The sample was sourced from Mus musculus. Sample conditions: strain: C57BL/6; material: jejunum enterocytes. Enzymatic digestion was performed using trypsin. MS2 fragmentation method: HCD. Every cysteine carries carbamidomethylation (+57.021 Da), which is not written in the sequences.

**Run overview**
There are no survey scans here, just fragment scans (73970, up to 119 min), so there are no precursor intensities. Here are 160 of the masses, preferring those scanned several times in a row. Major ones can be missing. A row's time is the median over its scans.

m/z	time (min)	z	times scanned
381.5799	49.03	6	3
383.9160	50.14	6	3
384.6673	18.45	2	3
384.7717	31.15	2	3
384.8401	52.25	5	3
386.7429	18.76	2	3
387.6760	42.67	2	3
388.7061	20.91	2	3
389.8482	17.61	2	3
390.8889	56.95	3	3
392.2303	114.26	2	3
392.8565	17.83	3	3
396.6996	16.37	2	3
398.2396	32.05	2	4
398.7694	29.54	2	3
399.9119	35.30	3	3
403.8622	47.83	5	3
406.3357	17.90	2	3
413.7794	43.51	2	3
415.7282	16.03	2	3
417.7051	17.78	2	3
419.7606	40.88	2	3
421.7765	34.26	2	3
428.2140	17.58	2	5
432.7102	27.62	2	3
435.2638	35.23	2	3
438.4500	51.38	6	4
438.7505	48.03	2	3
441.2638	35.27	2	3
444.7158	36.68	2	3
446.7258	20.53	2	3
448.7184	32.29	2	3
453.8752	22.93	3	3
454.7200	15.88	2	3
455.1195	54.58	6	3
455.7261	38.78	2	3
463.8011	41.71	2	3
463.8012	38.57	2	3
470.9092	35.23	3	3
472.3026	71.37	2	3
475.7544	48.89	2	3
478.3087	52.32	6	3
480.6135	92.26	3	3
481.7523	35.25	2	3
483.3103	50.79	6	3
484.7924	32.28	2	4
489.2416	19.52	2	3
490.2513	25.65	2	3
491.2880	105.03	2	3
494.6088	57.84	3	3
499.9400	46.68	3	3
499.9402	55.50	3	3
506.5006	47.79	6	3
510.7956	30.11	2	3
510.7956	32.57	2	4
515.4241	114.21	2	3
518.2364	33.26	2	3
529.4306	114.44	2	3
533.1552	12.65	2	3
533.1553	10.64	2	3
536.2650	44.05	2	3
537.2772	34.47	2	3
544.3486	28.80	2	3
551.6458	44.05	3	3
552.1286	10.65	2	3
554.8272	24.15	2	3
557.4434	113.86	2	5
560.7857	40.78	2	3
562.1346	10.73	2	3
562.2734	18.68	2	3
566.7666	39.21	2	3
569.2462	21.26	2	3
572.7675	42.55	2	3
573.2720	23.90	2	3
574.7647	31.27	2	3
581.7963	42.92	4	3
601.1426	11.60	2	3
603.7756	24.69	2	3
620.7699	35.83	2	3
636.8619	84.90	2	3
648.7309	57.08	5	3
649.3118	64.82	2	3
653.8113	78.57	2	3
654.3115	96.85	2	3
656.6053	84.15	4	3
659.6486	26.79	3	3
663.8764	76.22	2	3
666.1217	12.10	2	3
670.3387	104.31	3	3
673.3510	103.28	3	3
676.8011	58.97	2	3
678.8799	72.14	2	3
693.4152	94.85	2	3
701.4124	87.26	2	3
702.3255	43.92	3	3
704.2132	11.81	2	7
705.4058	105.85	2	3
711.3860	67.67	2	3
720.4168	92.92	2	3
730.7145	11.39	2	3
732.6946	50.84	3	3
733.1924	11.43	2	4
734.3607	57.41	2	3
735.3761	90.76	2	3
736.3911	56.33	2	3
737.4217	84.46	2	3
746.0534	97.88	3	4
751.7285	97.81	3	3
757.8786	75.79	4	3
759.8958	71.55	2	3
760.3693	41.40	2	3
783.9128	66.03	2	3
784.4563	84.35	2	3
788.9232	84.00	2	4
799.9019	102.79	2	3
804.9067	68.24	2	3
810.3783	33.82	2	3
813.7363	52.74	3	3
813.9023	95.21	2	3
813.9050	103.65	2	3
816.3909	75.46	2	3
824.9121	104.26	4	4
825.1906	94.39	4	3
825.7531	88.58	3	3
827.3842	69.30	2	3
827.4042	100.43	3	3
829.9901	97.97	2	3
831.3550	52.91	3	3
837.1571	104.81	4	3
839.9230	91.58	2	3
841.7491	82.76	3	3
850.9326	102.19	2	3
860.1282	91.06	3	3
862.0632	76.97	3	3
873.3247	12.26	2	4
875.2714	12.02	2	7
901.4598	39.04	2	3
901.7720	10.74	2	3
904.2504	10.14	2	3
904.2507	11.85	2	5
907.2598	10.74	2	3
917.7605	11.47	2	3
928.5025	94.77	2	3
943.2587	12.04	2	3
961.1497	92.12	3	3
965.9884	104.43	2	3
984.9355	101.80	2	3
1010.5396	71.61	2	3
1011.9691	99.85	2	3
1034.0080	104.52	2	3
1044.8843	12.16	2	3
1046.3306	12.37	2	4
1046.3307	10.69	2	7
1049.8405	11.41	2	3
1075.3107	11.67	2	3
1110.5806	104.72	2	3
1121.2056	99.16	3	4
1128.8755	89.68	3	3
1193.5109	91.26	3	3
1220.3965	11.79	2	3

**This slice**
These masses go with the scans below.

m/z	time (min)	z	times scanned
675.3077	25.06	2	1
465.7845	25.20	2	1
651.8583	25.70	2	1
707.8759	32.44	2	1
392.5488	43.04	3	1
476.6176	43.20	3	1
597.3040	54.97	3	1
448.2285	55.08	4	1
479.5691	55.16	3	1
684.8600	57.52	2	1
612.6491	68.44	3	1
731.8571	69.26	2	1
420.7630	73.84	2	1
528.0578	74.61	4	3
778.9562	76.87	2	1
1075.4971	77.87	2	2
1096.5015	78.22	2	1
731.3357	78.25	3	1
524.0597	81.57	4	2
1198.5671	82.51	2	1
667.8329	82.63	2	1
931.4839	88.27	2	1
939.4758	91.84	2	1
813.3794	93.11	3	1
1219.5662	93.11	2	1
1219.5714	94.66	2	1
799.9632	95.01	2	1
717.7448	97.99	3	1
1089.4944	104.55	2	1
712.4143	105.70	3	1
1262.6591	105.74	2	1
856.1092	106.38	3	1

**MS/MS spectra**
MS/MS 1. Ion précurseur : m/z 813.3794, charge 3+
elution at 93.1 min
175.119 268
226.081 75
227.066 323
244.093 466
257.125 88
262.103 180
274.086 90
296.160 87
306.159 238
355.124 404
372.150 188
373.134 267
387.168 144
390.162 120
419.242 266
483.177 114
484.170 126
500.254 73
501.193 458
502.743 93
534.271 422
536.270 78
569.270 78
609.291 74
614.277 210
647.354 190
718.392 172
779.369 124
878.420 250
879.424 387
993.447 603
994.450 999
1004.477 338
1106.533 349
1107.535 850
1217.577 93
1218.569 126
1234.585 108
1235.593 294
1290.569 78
Annotated peaks: y1 at 175.12, b2 at 274.09, b3 at 387.17, b4 at 500.25, y9^2 at 502.74, b5-18 at 569.27, y7 at 779.37, y9 at 1004.48, y12 at 1290.57
Proposed peptide: (+42.01)-ACLISLGYDIGNDPQGEAEFAR
Estimated probability: 0.35
Lower-ranked matches: none found

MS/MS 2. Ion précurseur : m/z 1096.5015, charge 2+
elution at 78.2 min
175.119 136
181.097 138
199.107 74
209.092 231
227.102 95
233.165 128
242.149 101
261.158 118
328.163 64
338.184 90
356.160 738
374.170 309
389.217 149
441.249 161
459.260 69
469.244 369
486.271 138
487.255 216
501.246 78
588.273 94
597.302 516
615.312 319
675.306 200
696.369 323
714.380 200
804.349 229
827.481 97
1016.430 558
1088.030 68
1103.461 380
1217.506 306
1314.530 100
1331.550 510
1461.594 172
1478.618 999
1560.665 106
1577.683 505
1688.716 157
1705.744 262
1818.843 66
Annotated peaks: y1 at 175.12, a2 at 199.11, b2-18 at 209.09, b2 at 227.10, internal-FL-28 at 233.17, internal-LQ at 242.15, internal-FL at 261.16, y2 at 338.18, b3-18 at 356.16, b3 at 374.17, internal-FLQ at 389.22, a4 at 459.26, b4-18 at 469.24, internal-PFLQ at 486.27, b4 at 487.26, y3 at 501.25, y4 at 588.27, b5-18 at 597.30, b5 at 615.31, y5 at 675.31, b6-18 at 696.37, b6 at 714.38, y6 at 804.35, y8 at 1016.43, y9 at 1103.46, y10 at 1217.51, y11-17 at 1314.53, y11 at 1331.55, y12-17 at 1461.59, y12 at 1478.62, y13-17 at 1560.67, y13 at 1577.68, y14-17 at 1688.72, y14 at 1705.74
Proposed peptide: (+42.01)-SPFLQVFNNSPDESSYYR
Estimated probability: 0.70
Lower-ranked matches: none found

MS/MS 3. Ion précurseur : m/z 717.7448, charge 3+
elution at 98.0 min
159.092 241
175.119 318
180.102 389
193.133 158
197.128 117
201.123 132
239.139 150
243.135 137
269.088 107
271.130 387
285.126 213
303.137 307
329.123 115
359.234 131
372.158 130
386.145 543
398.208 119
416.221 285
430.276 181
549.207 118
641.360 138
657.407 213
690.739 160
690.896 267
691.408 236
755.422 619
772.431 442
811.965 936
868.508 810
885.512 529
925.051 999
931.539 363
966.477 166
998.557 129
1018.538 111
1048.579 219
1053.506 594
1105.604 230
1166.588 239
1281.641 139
Annotated peaks: no ion series assigned
Proposed peptide: unknown

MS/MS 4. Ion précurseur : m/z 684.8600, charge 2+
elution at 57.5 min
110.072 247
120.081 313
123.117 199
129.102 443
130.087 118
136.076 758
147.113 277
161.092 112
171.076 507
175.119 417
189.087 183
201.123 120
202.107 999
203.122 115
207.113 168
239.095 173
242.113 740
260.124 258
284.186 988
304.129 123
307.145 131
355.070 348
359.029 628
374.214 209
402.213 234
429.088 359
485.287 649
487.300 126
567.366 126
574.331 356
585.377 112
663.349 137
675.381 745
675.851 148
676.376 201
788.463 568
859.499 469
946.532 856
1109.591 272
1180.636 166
Annotated peaks: imm Y at 136.08, a2 at 161.09, b2-18 at 171.08, y1 at 175.12, b2 at 189.09, internal-SI at 201.12, b3-18 at 242.11, b3 at 260.12, y3 at 374.21, y4 at 487.30, y5 at 574.33, y6 at 675.38, p-18^2 at 675.85, y7 at 788.46, y8 at 859.50, y9 at 946.53, y10 at 1109.59, y11 at 1180.64
Proposed peptide: STAYSALTSIAQR
Estimated probability: 0.99
Lower-ranked matches: none found

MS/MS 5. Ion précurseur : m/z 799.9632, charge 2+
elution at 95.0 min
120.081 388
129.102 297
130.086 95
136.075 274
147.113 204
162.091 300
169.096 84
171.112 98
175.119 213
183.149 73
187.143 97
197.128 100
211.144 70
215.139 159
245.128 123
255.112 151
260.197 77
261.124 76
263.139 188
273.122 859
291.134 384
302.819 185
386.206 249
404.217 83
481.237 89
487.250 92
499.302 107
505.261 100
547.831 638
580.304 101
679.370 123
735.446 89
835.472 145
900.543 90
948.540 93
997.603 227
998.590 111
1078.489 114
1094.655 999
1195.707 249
Annotated peaks: imm F at 120.08, y1-18 at 129.10, y1-17 at 130.09, y1 at 147.11, a1 at 162.09, internal-TI-28 at 187.14, internal-TI-18 at 197.13, internal-TI at 215.14, y2 at 260.20, a2 at 263.14, b2-18 at 273.12, b2 at 291.13, b3-18 at 386.21, b3 at 404.22, internal-PPSAQ at 481.24, b4-18 at 487.25, y10^2 at 499.30, b4 at 505.26, y11^2 at 547.83, internal-PPSAQV at 580.30, y9 at 900.54, y10 at 997.60, y11 at 1094.66, y12 at 1195.71
Proposed peptide: (+42.01)-FTITPPSAQVVGVLK
Estimated probability: 0.75
Lower-ranked matches: none found

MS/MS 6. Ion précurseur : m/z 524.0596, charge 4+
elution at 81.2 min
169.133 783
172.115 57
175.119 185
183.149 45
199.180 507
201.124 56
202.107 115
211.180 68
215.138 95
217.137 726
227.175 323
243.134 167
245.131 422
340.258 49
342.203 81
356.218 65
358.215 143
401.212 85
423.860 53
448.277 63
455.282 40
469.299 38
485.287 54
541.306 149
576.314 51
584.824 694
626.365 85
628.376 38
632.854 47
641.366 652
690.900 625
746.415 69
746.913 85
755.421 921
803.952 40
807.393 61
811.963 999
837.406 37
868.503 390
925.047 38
Annotated peaks: y1 at 175.12, internal-LL-28 at 199.18, internal-IS at 201.12, internal-LE-28 at 215.14, a2 at 217.14, internal-LL at 227.18, internal-LE at 243.13, b2 at 245.13, internal-LLL at 340.26, y8^3 at 342.20, internal-LLE at 356.22, b3 at 358.22, y3 at 401.21, y7^2 at 448.28, internal-LLEV at 455.28, internal-LLLE at 469.30, y9^2 at 541.31, y10-17^2 at 576.31, y10^2 at 584.82, y5 at 626.37, y11-17^2 at 632.85, y11^2 at 641.37, y12^2 at 690.90, y13-18^2 at 746.42, y13-17^2 at 746.91, y13^2 at 755.42, y14^2 at 811.96, y15^2 at 868.50, y16^2 at 925.05
Proposed peptide: LMLLLEVISGERLPKPER
Estimated probability: 0.99
Lower-ranked matches: none found

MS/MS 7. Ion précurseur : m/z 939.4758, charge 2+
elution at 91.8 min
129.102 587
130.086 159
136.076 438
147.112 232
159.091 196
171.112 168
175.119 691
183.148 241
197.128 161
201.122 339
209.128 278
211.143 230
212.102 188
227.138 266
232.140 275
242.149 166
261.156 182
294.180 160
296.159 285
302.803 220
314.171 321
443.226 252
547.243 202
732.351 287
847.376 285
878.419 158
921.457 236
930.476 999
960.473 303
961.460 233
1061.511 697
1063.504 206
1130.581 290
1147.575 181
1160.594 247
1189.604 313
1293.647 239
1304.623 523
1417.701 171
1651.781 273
Annotated peaks: y1 at 175.12, b2-18 at 209.13, b2 at 227.14, b3-18 at 296.16, b3 at 314.17, b4-18 at 443.23, y6 at 732.35, y7 at 847.38, p-18^2 at 930.48, y8 at 960.47, y9 at 1061.51, y10 at 1189.60, y11 at 1304.62, y12 at 1417.70
Proposed peptide: (+42.01)-IASFLDKTLDEEALDR
Estimated probability: 0.85
Lower-ranked matches: none found

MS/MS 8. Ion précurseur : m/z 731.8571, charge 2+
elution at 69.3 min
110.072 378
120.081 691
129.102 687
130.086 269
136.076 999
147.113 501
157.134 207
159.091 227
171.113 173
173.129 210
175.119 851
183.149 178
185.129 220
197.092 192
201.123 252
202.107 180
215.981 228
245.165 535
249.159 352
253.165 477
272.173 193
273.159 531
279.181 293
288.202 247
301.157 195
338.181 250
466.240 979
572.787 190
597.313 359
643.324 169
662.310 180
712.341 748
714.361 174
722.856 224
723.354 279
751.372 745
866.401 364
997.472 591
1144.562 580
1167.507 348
Annotated peaks: imm Y at 136.08, imm W at 159.09, internal-GL at 171.11, y1 at 175.12, b2-17 at 279.18, y2 at 338.18, y3 at 466.24, b4 at 597.31, y10^2 at 662.31, b5 at 712.34, p-18^2 at 722.86, p-18^2 13C at 723.35, y6 at 751.37, y7 at 866.40, b8 at 997.47, y9 at 1167.51
Proposed peptide: (+26.02)-IRWDDGLDQYR
Estimated probability: 0.85
Lower-ranked matches: none found

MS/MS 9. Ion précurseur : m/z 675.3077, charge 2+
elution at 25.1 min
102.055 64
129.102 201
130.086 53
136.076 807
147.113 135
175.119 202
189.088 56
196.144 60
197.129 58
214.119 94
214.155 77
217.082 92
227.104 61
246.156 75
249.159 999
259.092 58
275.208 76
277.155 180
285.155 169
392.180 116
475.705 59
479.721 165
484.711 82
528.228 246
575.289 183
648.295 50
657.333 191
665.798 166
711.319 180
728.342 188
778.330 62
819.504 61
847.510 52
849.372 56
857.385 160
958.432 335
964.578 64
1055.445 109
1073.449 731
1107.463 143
Annotated peaks: imm E at 102.06, imm Y at 136.08, y1 at 175.12, internal-DT-28 at 189.09, internal-DT at 217.08, y2 at 246.16, a2 at 249.16, b2 at 277.16, b3 at 392.18, y9^2 at 479.72, y10-18^2 at 528.23, y6 at 575.29, y7-17 at 711.32, y7 at 728.34, y8 at 857.39, y9 at 958.43, y10-18 at 1055.45, y10 at 1073.45
Proposed peptide: YIDTEH(+15.99)GGSQAR
Estimated probability: 0.90
Lower-ranked matches: none found

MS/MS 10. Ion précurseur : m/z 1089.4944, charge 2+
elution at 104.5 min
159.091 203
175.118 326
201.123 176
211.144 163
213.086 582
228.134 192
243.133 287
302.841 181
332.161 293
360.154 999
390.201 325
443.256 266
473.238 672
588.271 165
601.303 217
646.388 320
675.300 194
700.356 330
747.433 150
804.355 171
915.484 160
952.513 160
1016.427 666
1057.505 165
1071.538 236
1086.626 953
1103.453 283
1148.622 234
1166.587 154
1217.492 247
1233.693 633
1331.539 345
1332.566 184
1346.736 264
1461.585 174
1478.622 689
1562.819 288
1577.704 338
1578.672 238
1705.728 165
Annotated peaks: y1 at 175.12, b2 at 213.09, internal-QV at 228.13, a3 at 332.16, b3 at 360.15, b4 at 473.24, y4 at 588.27, b5 at 601.30, y5 at 675.30, b6 at 700.36, y6 at 804.36, y8 at 1016.43, b9-18 at 1057.51, y9 at 1103.45, y10 at 1217.49, y11 at 1331.54, y12-17 at 1461.59, y12 at 1478.62, y13 at 1577.70, y14 at 1705.73
Proposed peptide: S(+27.99)PFLQVFNNSPDESSYYR
Estimated probability: 0.45
Lower-ranked matches: (+27.99)-SPFLQVFNNSPDESSYYR [0.40]
Same sequence; the site is what is uncertain.

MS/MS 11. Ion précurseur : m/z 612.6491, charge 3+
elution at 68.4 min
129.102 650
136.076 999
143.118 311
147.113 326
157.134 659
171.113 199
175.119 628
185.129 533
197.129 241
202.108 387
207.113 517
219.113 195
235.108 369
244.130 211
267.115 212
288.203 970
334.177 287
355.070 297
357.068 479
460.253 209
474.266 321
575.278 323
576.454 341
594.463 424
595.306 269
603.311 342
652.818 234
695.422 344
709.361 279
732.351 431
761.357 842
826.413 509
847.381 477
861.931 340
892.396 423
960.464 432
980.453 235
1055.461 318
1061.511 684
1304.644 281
Against scan 7, the neutral mass is about 42.01 Da lighter. Shared peaks include scan 7's y1, y6, y7, y8, y9 and y11. Shifted by that mass: that scan's b2 to 185.13.
Annotated peaks: a2 at 157.13, y1 at 175.12, b2 at 185.13, y4 at 474.27, y10^2 at 595.31, y5 at 603.31, y11^2 at 652.82, y12^2 at 709.36, y6 at 732.35, y14^2 at 826.41, y7 at 847.38, y15^2 at 861.93, y8 at 960.46, y9 at 1061.51, y11 at 1304.64
Proposed peptide: IASFLDKTLDEEALDR
Estimated probability: 0.99
Lower-ranked matches: none found

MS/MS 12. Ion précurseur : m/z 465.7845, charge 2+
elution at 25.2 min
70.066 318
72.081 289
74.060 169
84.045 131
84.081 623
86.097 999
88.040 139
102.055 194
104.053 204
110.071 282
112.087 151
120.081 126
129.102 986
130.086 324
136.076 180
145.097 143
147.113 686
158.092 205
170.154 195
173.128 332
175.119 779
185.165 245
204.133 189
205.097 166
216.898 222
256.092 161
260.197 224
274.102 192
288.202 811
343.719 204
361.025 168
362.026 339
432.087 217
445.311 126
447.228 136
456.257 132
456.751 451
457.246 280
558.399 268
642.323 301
Annotated peaks: imm V at 72.08, imm T at 74.06, imm K-17 at 84.08, imm L/I at 86.10, imm D at 88.04, y1-18 at 129.10, y1-17 at 130.09, y1 at 147.11, y2 at 204.13, b3-18 at 256.09, b3 at 274.10, y4 at 445.31, y5 at 558.40
Proposed peptide: GDTVLLKGK
Estimated probability: 0.99
Lower-ranked matches: none found

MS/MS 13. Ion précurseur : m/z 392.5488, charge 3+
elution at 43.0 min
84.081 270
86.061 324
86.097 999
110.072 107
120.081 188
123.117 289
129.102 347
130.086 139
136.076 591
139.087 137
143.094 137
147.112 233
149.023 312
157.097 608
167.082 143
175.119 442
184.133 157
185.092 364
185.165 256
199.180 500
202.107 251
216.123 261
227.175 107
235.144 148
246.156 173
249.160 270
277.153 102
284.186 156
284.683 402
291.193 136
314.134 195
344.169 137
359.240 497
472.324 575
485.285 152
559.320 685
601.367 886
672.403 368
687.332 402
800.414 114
Annotated peaks: imm L/I at 86.10, imm H at 110.07, imm F at 120.08, imm Y at 136.08, y1 at 175.12, a2 at 249.16, b2 at 277.15, y6^2 at 344.17, y6 at 687.33, y7 at 800.41
Proposed peptide: LYVIGGNHFR
Estimated probability: 0.90
Lower-ranked matches: none found
Probable co-eluting peptide: SPELLAR, charge 2, m/z 393.23; its peaks: b2 at 185.09, y2 at 246.16, b3 at 314.13, y3 at 359.24, y4 at 472.32, y5 at 601.37

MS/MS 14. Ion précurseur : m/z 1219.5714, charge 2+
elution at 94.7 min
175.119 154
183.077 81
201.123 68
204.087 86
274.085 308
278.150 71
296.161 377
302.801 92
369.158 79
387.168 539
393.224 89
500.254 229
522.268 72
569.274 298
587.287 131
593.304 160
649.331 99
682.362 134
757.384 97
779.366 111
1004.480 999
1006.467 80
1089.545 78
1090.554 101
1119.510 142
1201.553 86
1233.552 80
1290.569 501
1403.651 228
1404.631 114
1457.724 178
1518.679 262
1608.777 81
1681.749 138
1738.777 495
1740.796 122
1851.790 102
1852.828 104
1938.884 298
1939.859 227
Annotated peaks: y1 at 175.12, internal-IS at 201.12, b2 at 274.09, b3-18 at 369.16, b3 at 387.17, y3 at 393.22, b4 at 500.25, y4 at 522.27, b5-18 at 569.27, b5 at 587.29, y5 at 593.30, b6-18 at 682.36, b7 at 757.38, y7 at 779.37, y9 at 1004.48, y10 at 1119.51, y11 at 1233.55, y12 at 1290.57, y13 at 1403.65, y14 at 1518.68, y15 at 1681.75, y16 at 1738.78, y18 at 1938.88
Proposed peptide: (+42.01)-ACLISLGYDIGNDPQGEAEFAR
Estimated probability: 0.90
Lower-ranked matches: none found

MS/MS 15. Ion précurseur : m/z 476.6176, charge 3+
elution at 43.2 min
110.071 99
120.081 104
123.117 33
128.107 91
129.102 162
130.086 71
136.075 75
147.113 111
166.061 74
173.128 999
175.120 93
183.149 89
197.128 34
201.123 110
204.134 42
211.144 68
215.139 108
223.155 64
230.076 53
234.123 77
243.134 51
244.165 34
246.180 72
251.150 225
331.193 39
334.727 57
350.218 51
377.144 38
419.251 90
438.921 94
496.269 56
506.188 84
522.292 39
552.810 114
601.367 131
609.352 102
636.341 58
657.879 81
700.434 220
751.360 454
Annotated peaks: imm F at 120.08, y1-18 at 129.10, y1-17 at 130.09, y1 at 147.11, a2 at 183.15, b2 at 211.14, y2 at 244.17, y5^2 at 331.19, y11^3 at 438.92, y8^2 at 496.27, y9^2 at 552.81, y10^2 at 609.35, y11^2 at 657.88
Proposed peptide: LPLLSKDNRFPK
Estimated probability: 0.99
Lower-ranked matches: none found

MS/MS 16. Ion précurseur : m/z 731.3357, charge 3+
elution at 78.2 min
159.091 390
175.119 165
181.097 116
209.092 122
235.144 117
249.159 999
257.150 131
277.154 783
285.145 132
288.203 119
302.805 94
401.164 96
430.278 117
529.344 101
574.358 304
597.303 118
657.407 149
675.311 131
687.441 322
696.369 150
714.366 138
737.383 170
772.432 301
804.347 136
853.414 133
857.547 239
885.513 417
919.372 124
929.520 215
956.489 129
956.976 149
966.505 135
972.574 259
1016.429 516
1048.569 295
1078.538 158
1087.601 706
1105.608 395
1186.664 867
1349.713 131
Annotated peaks: y1 at 175.12, b2-18 at 209.09, b5-18 at 597.30, y5 at 675.31, b6-18 at 696.37, y6 at 804.35, y7 at 919.37, y8 at 1016.43
Proposed peptide: (+42.01)-SPFLQVFNNSPDESSYYR
Estimated probability: 0.35
Lower-ranked matches: none found

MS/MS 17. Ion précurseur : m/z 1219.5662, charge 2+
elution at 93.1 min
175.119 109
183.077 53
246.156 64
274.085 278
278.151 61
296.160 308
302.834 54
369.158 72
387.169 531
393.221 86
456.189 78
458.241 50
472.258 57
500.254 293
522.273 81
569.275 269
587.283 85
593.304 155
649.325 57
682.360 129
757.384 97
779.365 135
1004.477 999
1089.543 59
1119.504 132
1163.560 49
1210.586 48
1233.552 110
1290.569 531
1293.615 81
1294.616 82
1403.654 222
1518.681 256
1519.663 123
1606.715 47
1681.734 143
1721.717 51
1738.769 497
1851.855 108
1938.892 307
The same precursor as scan 14, but 2 min earlier. Recurring here: scan 14's y10, y11, y12, y13, y14, y15, y16 and y18.
Annotated peaks: y1 at 175.12, y2 at 246.16, b2 at 274.09, b3-18 at 369.16, b3 at 387.17, y3 at 393.22, a4 at 472.26, b4 at 500.25, y4 at 522.27, b5-18 at 569.28, b5 at 587.28, y5 at 593.30, b6-18 at 682.36, b7 at 757.38, y7 at 779.37, y9 at 1004.48, y10 at 1119.50, y11 at 1233.55, y12 at 1290.57, y13 at 1403.65, y14 at 1518.68, y15 at 1681.73, y16-17 at 1721.72, y16 at 1738.77, y17 at 1851.86, y18 at 1938.89
Proposed peptide: (+42.01)-ACLISLGYDIGNDPQGEAEFAR
Estimated probability: 0.90
Lower-ranked matches: none found

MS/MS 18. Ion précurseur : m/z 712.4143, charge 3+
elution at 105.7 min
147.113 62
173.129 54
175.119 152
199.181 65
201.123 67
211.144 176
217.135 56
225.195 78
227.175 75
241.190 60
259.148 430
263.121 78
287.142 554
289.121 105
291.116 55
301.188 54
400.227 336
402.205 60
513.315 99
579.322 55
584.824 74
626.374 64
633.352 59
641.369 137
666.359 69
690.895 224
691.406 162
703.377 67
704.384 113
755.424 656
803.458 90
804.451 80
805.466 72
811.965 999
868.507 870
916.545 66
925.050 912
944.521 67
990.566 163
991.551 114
Compared with scan 6, this peptide measures about 42.01 Da heavier. Recurring here: scan 6's y1, y10^2, y11^2, y12^2, y14^2, y15^2 and y16^2. Moved by the same mass: that scan's b2 to 287.14, b3 to 400.23.
Annotated peaks: internal-IS-28 at 173.13, y1 at 175.12, internal-LL-28 at 199.18, internal-IS at 201.12, internal-LP at 211.14, internal-LL at 227.18, a2 at 259.15, b2 at 287.14, b3 at 400.23, b4 at 513.32, y10^2 at 584.82, y11^2 at 641.37, y12^2 at 690.90, y14-17^2 at 803.46, y14^2 at 811.97, y15^2 at 868.51, b16^2 at 916.55, y16^2 at 925.05, y17^2 at 990.57
Proposed peptide: (+42.01)-LMLLLEVISGERLPKPER
Estimated probability: 0.85
Lower-ranked matches: none found

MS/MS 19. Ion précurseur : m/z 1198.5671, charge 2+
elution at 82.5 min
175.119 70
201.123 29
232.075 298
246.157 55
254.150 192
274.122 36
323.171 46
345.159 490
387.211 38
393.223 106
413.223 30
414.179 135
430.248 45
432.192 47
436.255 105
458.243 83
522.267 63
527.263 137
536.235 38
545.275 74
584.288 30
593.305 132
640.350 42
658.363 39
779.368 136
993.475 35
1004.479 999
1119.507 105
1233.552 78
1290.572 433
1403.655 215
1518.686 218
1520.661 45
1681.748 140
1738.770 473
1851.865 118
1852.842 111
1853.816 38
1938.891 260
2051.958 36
Against scan 17, this peptide measures about 42.00 Da lighter. Recurring here: scan 17's y11, y12, y13, y14, y15, y16, y17 and y18. Shifted by that mass: that scan's b5 to 545.28.
Annotated peaks: y1 at 175.12, internal-IS at 201.12, b2 at 232.08, y2 at 246.16, internal-CL at 274.12, b3 at 345.16, y3 at 393.22, a4 at 430.25, b4 at 458.24, y4 at 522.27, b5-18 at 527.26, b5 at 545.28, y5 at 593.31, b6-18 at 640.35, b6 at 658.36, y7 at 779.37, b9 at 993.48, y9 at 1004.48, y10 at 1119.51, y11 at 1233.55, y12 at 1290.57, y13 at 1403.66, y14 at 1518.69, y15 at 1681.75, y16 at 1738.77, y17 at 1851.87, y18 at 1938.89, y19 at 2051.96
Proposed peptide: ACLISLGYDIGNDPQGEAEFAR
Estimated probability: 0.99
Lower-ranked matches: none found

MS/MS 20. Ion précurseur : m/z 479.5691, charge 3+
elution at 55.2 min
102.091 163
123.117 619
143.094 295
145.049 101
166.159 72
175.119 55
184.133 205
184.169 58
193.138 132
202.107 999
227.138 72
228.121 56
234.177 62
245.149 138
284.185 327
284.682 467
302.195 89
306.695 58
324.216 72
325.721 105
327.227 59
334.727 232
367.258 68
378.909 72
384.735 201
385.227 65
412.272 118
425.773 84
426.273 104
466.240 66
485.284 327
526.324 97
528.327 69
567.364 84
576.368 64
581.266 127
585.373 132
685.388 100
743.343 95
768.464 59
Annotated peaks: y1 at 175.12, y3 at 466.24, y4 at 581.27, b6 at 743.34
Proposed peptide: IRWDDGLDQYR
Estimated probability: 0.90
Lower-ranked matches: none found

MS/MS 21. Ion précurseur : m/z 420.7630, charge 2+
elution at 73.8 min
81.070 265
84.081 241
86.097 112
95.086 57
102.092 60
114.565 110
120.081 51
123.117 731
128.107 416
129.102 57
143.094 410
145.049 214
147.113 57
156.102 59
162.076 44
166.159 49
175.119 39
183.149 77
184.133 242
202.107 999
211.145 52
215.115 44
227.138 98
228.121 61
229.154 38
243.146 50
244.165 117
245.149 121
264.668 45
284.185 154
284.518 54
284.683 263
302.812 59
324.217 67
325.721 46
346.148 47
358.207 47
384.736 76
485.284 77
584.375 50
Annotated peaks: no ion series assigned
Proposed peptide: unidentified

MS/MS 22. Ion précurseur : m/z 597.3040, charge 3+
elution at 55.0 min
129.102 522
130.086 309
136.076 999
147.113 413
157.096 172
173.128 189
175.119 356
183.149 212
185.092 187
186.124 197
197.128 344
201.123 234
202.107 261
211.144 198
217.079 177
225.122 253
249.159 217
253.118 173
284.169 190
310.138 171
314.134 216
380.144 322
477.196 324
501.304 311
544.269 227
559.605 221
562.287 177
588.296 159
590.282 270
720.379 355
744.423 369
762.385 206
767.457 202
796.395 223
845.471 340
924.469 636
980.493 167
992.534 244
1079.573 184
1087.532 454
Annotated peaks: y1-18 at 129.10, y1-17 at 130.09, imm Y at 136.08, y1 at 147.11, a2 at 183.15, b2 at 211.14, y2 at 284.17, internal-PSE at 314.13, internal-SEY at 380.14, internal-PSEY at 477.20, y9^2 at 544.27, y14^3 at 559.61, a5 at 562.29, b5 at 590.28, y6 at 720.38, y8 at 924.47, y9 at 1087.53
Proposed peptide: LPSEYIYGFGEHIHK
Estimated probability: 0.99
Lower-ranked matches: none found

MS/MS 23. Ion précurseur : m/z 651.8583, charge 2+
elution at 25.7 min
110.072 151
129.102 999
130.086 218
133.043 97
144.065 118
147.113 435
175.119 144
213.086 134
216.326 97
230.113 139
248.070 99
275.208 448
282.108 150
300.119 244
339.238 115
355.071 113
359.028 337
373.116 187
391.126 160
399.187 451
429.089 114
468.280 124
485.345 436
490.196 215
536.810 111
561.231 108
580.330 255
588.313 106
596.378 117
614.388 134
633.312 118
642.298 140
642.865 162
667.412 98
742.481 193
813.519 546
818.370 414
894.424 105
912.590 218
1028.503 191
Annotated peaks: y1-18 at 129.10, y1-17 at 130.09, imm C(cam) at 133.04, b1 at 144.07, y1 at 147.11, b2-18 at 213.09, internal-SC at 248.07, y2 at 275.21, internal-PIK at 339.24, b3-18 at 373.12, b3 at 391.13, internal-KEPI at 468.28, y4 at 485.35, b4 at 490.20, y9^2 at 536.81, b5 at 561.23, y10^2 at 580.33, y5-18 at 596.38, y5 at 614.39, y6 at 742.48, y7 at 813.52, b7 at 818.37, y8 at 912.59, b9 at 1028.50
Proposed peptide: (+42.01)-TSCVAKEPIKK
Estimated probability: 0.99
Lower-ranked matches: none found

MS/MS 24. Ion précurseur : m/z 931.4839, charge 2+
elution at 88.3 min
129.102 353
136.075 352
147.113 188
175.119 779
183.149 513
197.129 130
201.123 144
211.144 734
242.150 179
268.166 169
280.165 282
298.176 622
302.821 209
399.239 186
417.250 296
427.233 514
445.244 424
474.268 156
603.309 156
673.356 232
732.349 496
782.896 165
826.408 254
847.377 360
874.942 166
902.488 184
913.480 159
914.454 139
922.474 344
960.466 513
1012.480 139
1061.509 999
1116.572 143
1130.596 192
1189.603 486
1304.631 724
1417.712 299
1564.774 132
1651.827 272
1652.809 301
Against scan 11, the neutral mass is about 26.03 Da heavier. Shared peaks include that scan's y4, y5, y6, y7, y8, y9, y11 and y14^2.
Annotated peaks: y1 at 175.12, a2 at 183.15, b2 at 211.14, b3-18 at 280.17, b3 at 298.18, a4 at 417.25, b4-18 at 427.23, b4 at 445.24, y4 at 474.27, y5 at 603.31, b6 at 673.36, y6 at 732.35, y13^2 at 782.90, y14^2 at 826.41, y7 at 847.38, b8 at 902.49, p-18^2 at 922.47, y8 at 960.47, y9 at 1061.51, b10 at 1130.60, y10 at 1189.60, y11 at 1304.63, y12 at 1417.71, y13 at 1564.77, y14 at 1651.83
Proposed peptide: (+26.02)-IASFLDKTLDEEALDR
Estimated probability: 0.80
Lower-ranked matches: none found

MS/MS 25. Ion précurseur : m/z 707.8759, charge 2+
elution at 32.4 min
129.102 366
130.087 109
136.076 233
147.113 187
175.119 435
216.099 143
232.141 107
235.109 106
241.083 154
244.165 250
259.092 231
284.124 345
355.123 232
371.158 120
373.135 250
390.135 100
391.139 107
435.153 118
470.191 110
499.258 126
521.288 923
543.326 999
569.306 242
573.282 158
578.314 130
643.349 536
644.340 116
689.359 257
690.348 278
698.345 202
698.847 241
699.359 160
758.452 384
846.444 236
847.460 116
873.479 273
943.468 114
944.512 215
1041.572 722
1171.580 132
Annotated peaks: y1-18 at 129.10, y1-17 at 130.09, imm Y at 136.08, y1 at 147.11, b2 at 235.11, y2 at 244.17, y5 at 569.31, p-17^2 at 699.36, b7 at 846.44, b10 at 1171.58
Proposed peptide: YAILNRDPNNPK
Estimated probability: 0.90
Lower-ranked matches: none found

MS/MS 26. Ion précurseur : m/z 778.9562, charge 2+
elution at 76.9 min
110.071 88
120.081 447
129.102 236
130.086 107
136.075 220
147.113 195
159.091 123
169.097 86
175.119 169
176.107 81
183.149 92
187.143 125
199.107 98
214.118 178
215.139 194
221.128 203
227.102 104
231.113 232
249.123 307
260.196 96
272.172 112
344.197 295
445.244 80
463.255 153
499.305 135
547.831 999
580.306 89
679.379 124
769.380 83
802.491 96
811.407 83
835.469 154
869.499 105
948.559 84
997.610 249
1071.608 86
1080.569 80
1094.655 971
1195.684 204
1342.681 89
Annotated peaks: imm F at 120.08, y1-18 at 129.10, y1-17 at 130.09, y1 at 147.11, internal-TI-28 at 187.14, internal-TP at 199.11, internal-TI at 215.14, a2 at 221.13, b2-18 at 231.11, b2 at 249.12, y2 at 260.20, b3-18 at 344.20, b4-18 at 445.24, b4 at 463.26, y10^2 at 499.31, y11^2 at 547.83, internal-PPSAQV at 580.31, y10 at 997.61, y11 at 1094.66
Proposed peptide: FTITPPSAQVVGVLK
Estimated probability: 0.90
Lower-ranked matches: none found

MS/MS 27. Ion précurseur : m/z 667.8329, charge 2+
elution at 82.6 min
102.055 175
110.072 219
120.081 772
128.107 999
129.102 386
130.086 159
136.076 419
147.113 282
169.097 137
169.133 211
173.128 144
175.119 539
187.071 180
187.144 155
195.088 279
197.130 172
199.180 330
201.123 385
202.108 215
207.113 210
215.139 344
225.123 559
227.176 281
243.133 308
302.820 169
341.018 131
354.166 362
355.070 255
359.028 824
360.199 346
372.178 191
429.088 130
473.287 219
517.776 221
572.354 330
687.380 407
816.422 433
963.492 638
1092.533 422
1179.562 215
Annotated peaks: imm E at 102.06, imm F at 120.08, a1 at 128.11, y1 at 175.12, a2 at 215.14, b2-18 at 225.12, b2 at 243.13, b3-18 at 354.17, y3 at 360.20, b3 at 372.18, y4 at 473.29, y5 at 572.35, y6 at 687.38, y7 at 816.42, y8 at 963.49, y9 at 1092.53, y10 at 1179.56
Proposed peptide: (+42.01)-ISEFEDVIGQR
Estimated probability: 0.85
Lower-ranked matches: none found

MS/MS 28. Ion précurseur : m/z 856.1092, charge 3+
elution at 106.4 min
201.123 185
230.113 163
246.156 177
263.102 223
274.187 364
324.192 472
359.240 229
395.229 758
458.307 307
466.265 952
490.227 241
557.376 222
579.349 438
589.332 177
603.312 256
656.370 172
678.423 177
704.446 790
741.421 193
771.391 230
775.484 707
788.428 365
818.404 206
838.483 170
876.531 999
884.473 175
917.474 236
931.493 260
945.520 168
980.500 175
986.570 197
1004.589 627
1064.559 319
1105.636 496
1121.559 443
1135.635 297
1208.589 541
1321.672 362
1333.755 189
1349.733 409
Annotated peaks: y4-17^2 at 230.11, b2 at 263.10, y2 at 274.19, b4 at 490.23, y5 at 589.33, b5 at 603.31, y7-17 at 771.39, y7 at 788.43, b7 at 818.40, y8 at 917.47, b8 at 931.49, y10 at 1121.56, y11 at 1208.59, y12 at 1321.67
Proposed peptide: (+42.01)-YGVQLSQIQSVISGFEAQLSDVR
Estimated probability: 0.75
Lower-ranked matches: none found

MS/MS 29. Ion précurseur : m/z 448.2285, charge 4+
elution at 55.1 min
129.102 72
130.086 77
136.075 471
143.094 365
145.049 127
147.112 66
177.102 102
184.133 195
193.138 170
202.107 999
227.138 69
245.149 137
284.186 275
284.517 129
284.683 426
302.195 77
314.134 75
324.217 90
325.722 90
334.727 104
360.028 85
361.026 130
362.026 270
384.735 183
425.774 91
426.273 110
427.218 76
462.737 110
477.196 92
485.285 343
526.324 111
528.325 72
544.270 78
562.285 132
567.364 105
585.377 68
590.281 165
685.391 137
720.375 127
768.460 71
Same neutral mass as scan 22, at another charge and at about the same time. The peaks in common include that scan's b5, y1, y6 and y9^2.
Annotated peaks: y1-18 at 129.10, y1-17 at 130.09, imm Y at 136.08, y1 at 147.11, b4 at 427.22, y8^2 at 462.74, y9^2 at 544.27, a5 at 562.29, b5 at 590.28, y6 at 720.38
Proposed peptide: LPSEYIYGFGEHIHK
Estimated probability: 0.90
Lower-ranked matches: none found

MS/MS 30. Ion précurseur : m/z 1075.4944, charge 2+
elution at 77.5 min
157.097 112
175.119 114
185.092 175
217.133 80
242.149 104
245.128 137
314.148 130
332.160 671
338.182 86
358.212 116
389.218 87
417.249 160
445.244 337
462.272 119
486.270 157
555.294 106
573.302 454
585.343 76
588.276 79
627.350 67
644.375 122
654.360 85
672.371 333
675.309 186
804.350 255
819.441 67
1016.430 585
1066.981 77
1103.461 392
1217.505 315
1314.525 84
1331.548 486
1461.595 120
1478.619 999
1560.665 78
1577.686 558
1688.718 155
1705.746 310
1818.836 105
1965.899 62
Annotated peaks: a2 at 157.10, y1 at 175.12, b2 at 185.09, internal-PF-28 at 217.13, internal-LQ at 242.15, internal-PF at 245.13, b3-18 at 314.15, b3 at 332.16, y2 at 338.18, internal-PFL at 358.21, internal-FLQ at 389.22, a4 at 417.25, b4 at 445.24, internal-PFLQ at 486.27, b5-18 at 555.29, b5 at 573.30, internal-PFLQV at 585.34, y4 at 588.28, a6 at 644.38, b6-18 at 654.36, b6 at 672.37, y5 at 675.31, y6 at 804.35, b7 at 819.44, y8 at 1016.43, p-17^2 at 1066.98, y9 at 1103.46, y10 at 1217.51, y11-17 at 1314.53, y11 at 1331.55, y12-17 at 1461.60, y12 at 1478.62, y13-17 at 1560.67, y13 at 1577.69, y14-17 at 1688.72, y14 at 1705.75, y15 at 1818.84, y16 at 1965.90
Proposed peptide: SPFLQVFNNSPDESSYYR
Estimated probability: 0.99
Lower-ranked matches: none found

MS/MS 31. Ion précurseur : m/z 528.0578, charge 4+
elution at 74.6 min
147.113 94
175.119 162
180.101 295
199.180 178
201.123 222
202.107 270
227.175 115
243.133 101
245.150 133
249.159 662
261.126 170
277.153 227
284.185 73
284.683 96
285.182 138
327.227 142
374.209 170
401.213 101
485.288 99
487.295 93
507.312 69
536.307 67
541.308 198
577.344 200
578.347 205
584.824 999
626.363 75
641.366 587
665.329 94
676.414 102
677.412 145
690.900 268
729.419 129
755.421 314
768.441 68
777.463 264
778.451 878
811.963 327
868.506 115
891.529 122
Compared with scan 6, this peptide measures about 15.99 Da heavier. The peaks in common include scan 6's y5, y9^2, y10^2, y11^2, y12^2, y13^2, y14^2 and y15^2. Moved by the same mass: scan 6's b2 to 261.13, b3 to 374.21.
Annotated peaks: y1 at 175.12, internal-LL-28 at 199.18, internal-IS at 201.12, internal-LL at 227.18, internal-LE at 243.13, b2 at 261.13, b3 at 374.21, y3 at 401.21, b4 at 487.30, y9^2 at 541.31, y10^2 at 584.82, y5 at 626.36, y11^2 at 641.37, y12^2 at 690.90, b6 at 729.42, y13^2 at 755.42, y14^2 at 811.96, y15^2 at 868.51
Proposed peptide: LM(+15.99)LLLEVISGERLPKPER
Estimated probability: 0.99
Lower-ranked matches: none found

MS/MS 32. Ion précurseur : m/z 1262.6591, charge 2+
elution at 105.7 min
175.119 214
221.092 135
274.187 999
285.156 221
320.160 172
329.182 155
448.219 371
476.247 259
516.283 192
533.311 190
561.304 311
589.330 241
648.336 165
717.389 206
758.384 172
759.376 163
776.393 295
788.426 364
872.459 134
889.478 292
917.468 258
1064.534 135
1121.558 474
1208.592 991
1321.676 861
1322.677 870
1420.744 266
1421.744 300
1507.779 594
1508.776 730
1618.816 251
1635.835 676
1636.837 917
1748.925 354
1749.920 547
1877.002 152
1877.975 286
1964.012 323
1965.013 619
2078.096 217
Annotated peaks: y1 at 175.12, b2 at 221.09, y2 at 274.19, internal-GVQ at 285.16, b3 at 320.16, internal-QLS at 329.18, b4 at 448.22, y4 at 476.25, a5 at 533.31, b5 at 561.30, y5 at 589.33, b6 at 648.34, y6 at 717.39, b7-18 at 758.38, b7 at 776.39, y7 at 788.43, b8-17 at 872.46, b8 at 889.48, y8 at 917.47, y9 at 1064.53, y10 at 1121.56, y11 at 1208.59, y12 at 1321.68, y12 13C at 1322.68, y13 at 1420.74, y13 13C at 1421.74, y14 at 1507.78, y14 13C at 1508.78, y15-17 at 1618.82, y15 at 1635.84, y15 13C at 1636.84, y16 at 1748.93, y16 13C at 1749.92, y18 at 1964.01, y18 13C at 1965.01
Proposed peptide: YGVQLSQIQSVISGFEAQLSDVR
Estimated probability: 0.99
Lower-ranked matches: none found

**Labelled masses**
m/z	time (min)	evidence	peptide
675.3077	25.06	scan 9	YIDTEH(+15.99)GGSQAR
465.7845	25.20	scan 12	GDTVLLKGK
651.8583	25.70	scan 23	(+42.01)-TSCVAKEPIKK
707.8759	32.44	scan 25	YAILNRDPNNPK
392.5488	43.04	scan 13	LYVIGGNHFR
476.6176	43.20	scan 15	LPLLSKDNRFPK
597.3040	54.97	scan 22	LPSEYIYGFGEHIHK
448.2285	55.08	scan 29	LPSEYIYGFGEHIHK
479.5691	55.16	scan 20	IRWDDGLDQYR
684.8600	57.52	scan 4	STAYSALTSIAQR
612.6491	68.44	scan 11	IASFLDKTLDEEALDR
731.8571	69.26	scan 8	(+26.02)-IRWDDGLDQYR
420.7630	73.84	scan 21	no label
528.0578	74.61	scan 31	LM(+15.99)LLLEVISGERLPKPER
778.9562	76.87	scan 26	FTITPPSAQVVGVLK
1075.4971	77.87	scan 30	SPFLQVFNNSPDESSYYR
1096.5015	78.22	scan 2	(+42.01)-SPFLQVFNNSPDESSYYR (uncertain)
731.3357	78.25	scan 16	(+42.01)-SPFLQVFNNSPDESSYYR (only a guess)
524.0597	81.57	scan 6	LMLLLEVISGERLPKPER
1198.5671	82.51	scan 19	ACLISLGYDIGNDPQGEAEFAR
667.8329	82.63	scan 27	(+42.01)-ISEFEDVIGQR
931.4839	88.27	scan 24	(+26.02)-IASFLDKTLDEEALDR (uncertain)
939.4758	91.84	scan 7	(+42.01)-IASFLDKTLDEEALDR
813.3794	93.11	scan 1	(+42.01)-ACLISLGYDIGNDPQGEAEFAR (only a guess)
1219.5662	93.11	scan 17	(+42.01)-ACLISLGYDIGNDPQGEAEFAR
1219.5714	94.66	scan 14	(+42.01)-ACLISLGYDIGNDPQGEAEFAR
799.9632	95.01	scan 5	(+42.01)-FTITPPSAQVVGVLK (uncertain)
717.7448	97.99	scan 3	no label
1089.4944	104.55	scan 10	S(+27.99)PFLQVFNNSPDESSYYR (site uncertain)
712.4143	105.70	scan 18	(+42.01)-LMLLLEVISGERLPKPER
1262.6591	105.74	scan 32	YGVQLSQIQSVISGFEAQLSDVR
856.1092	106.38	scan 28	(+42.01)-YGVQLSQIQSVISGFEAQLSDVR (uncertain)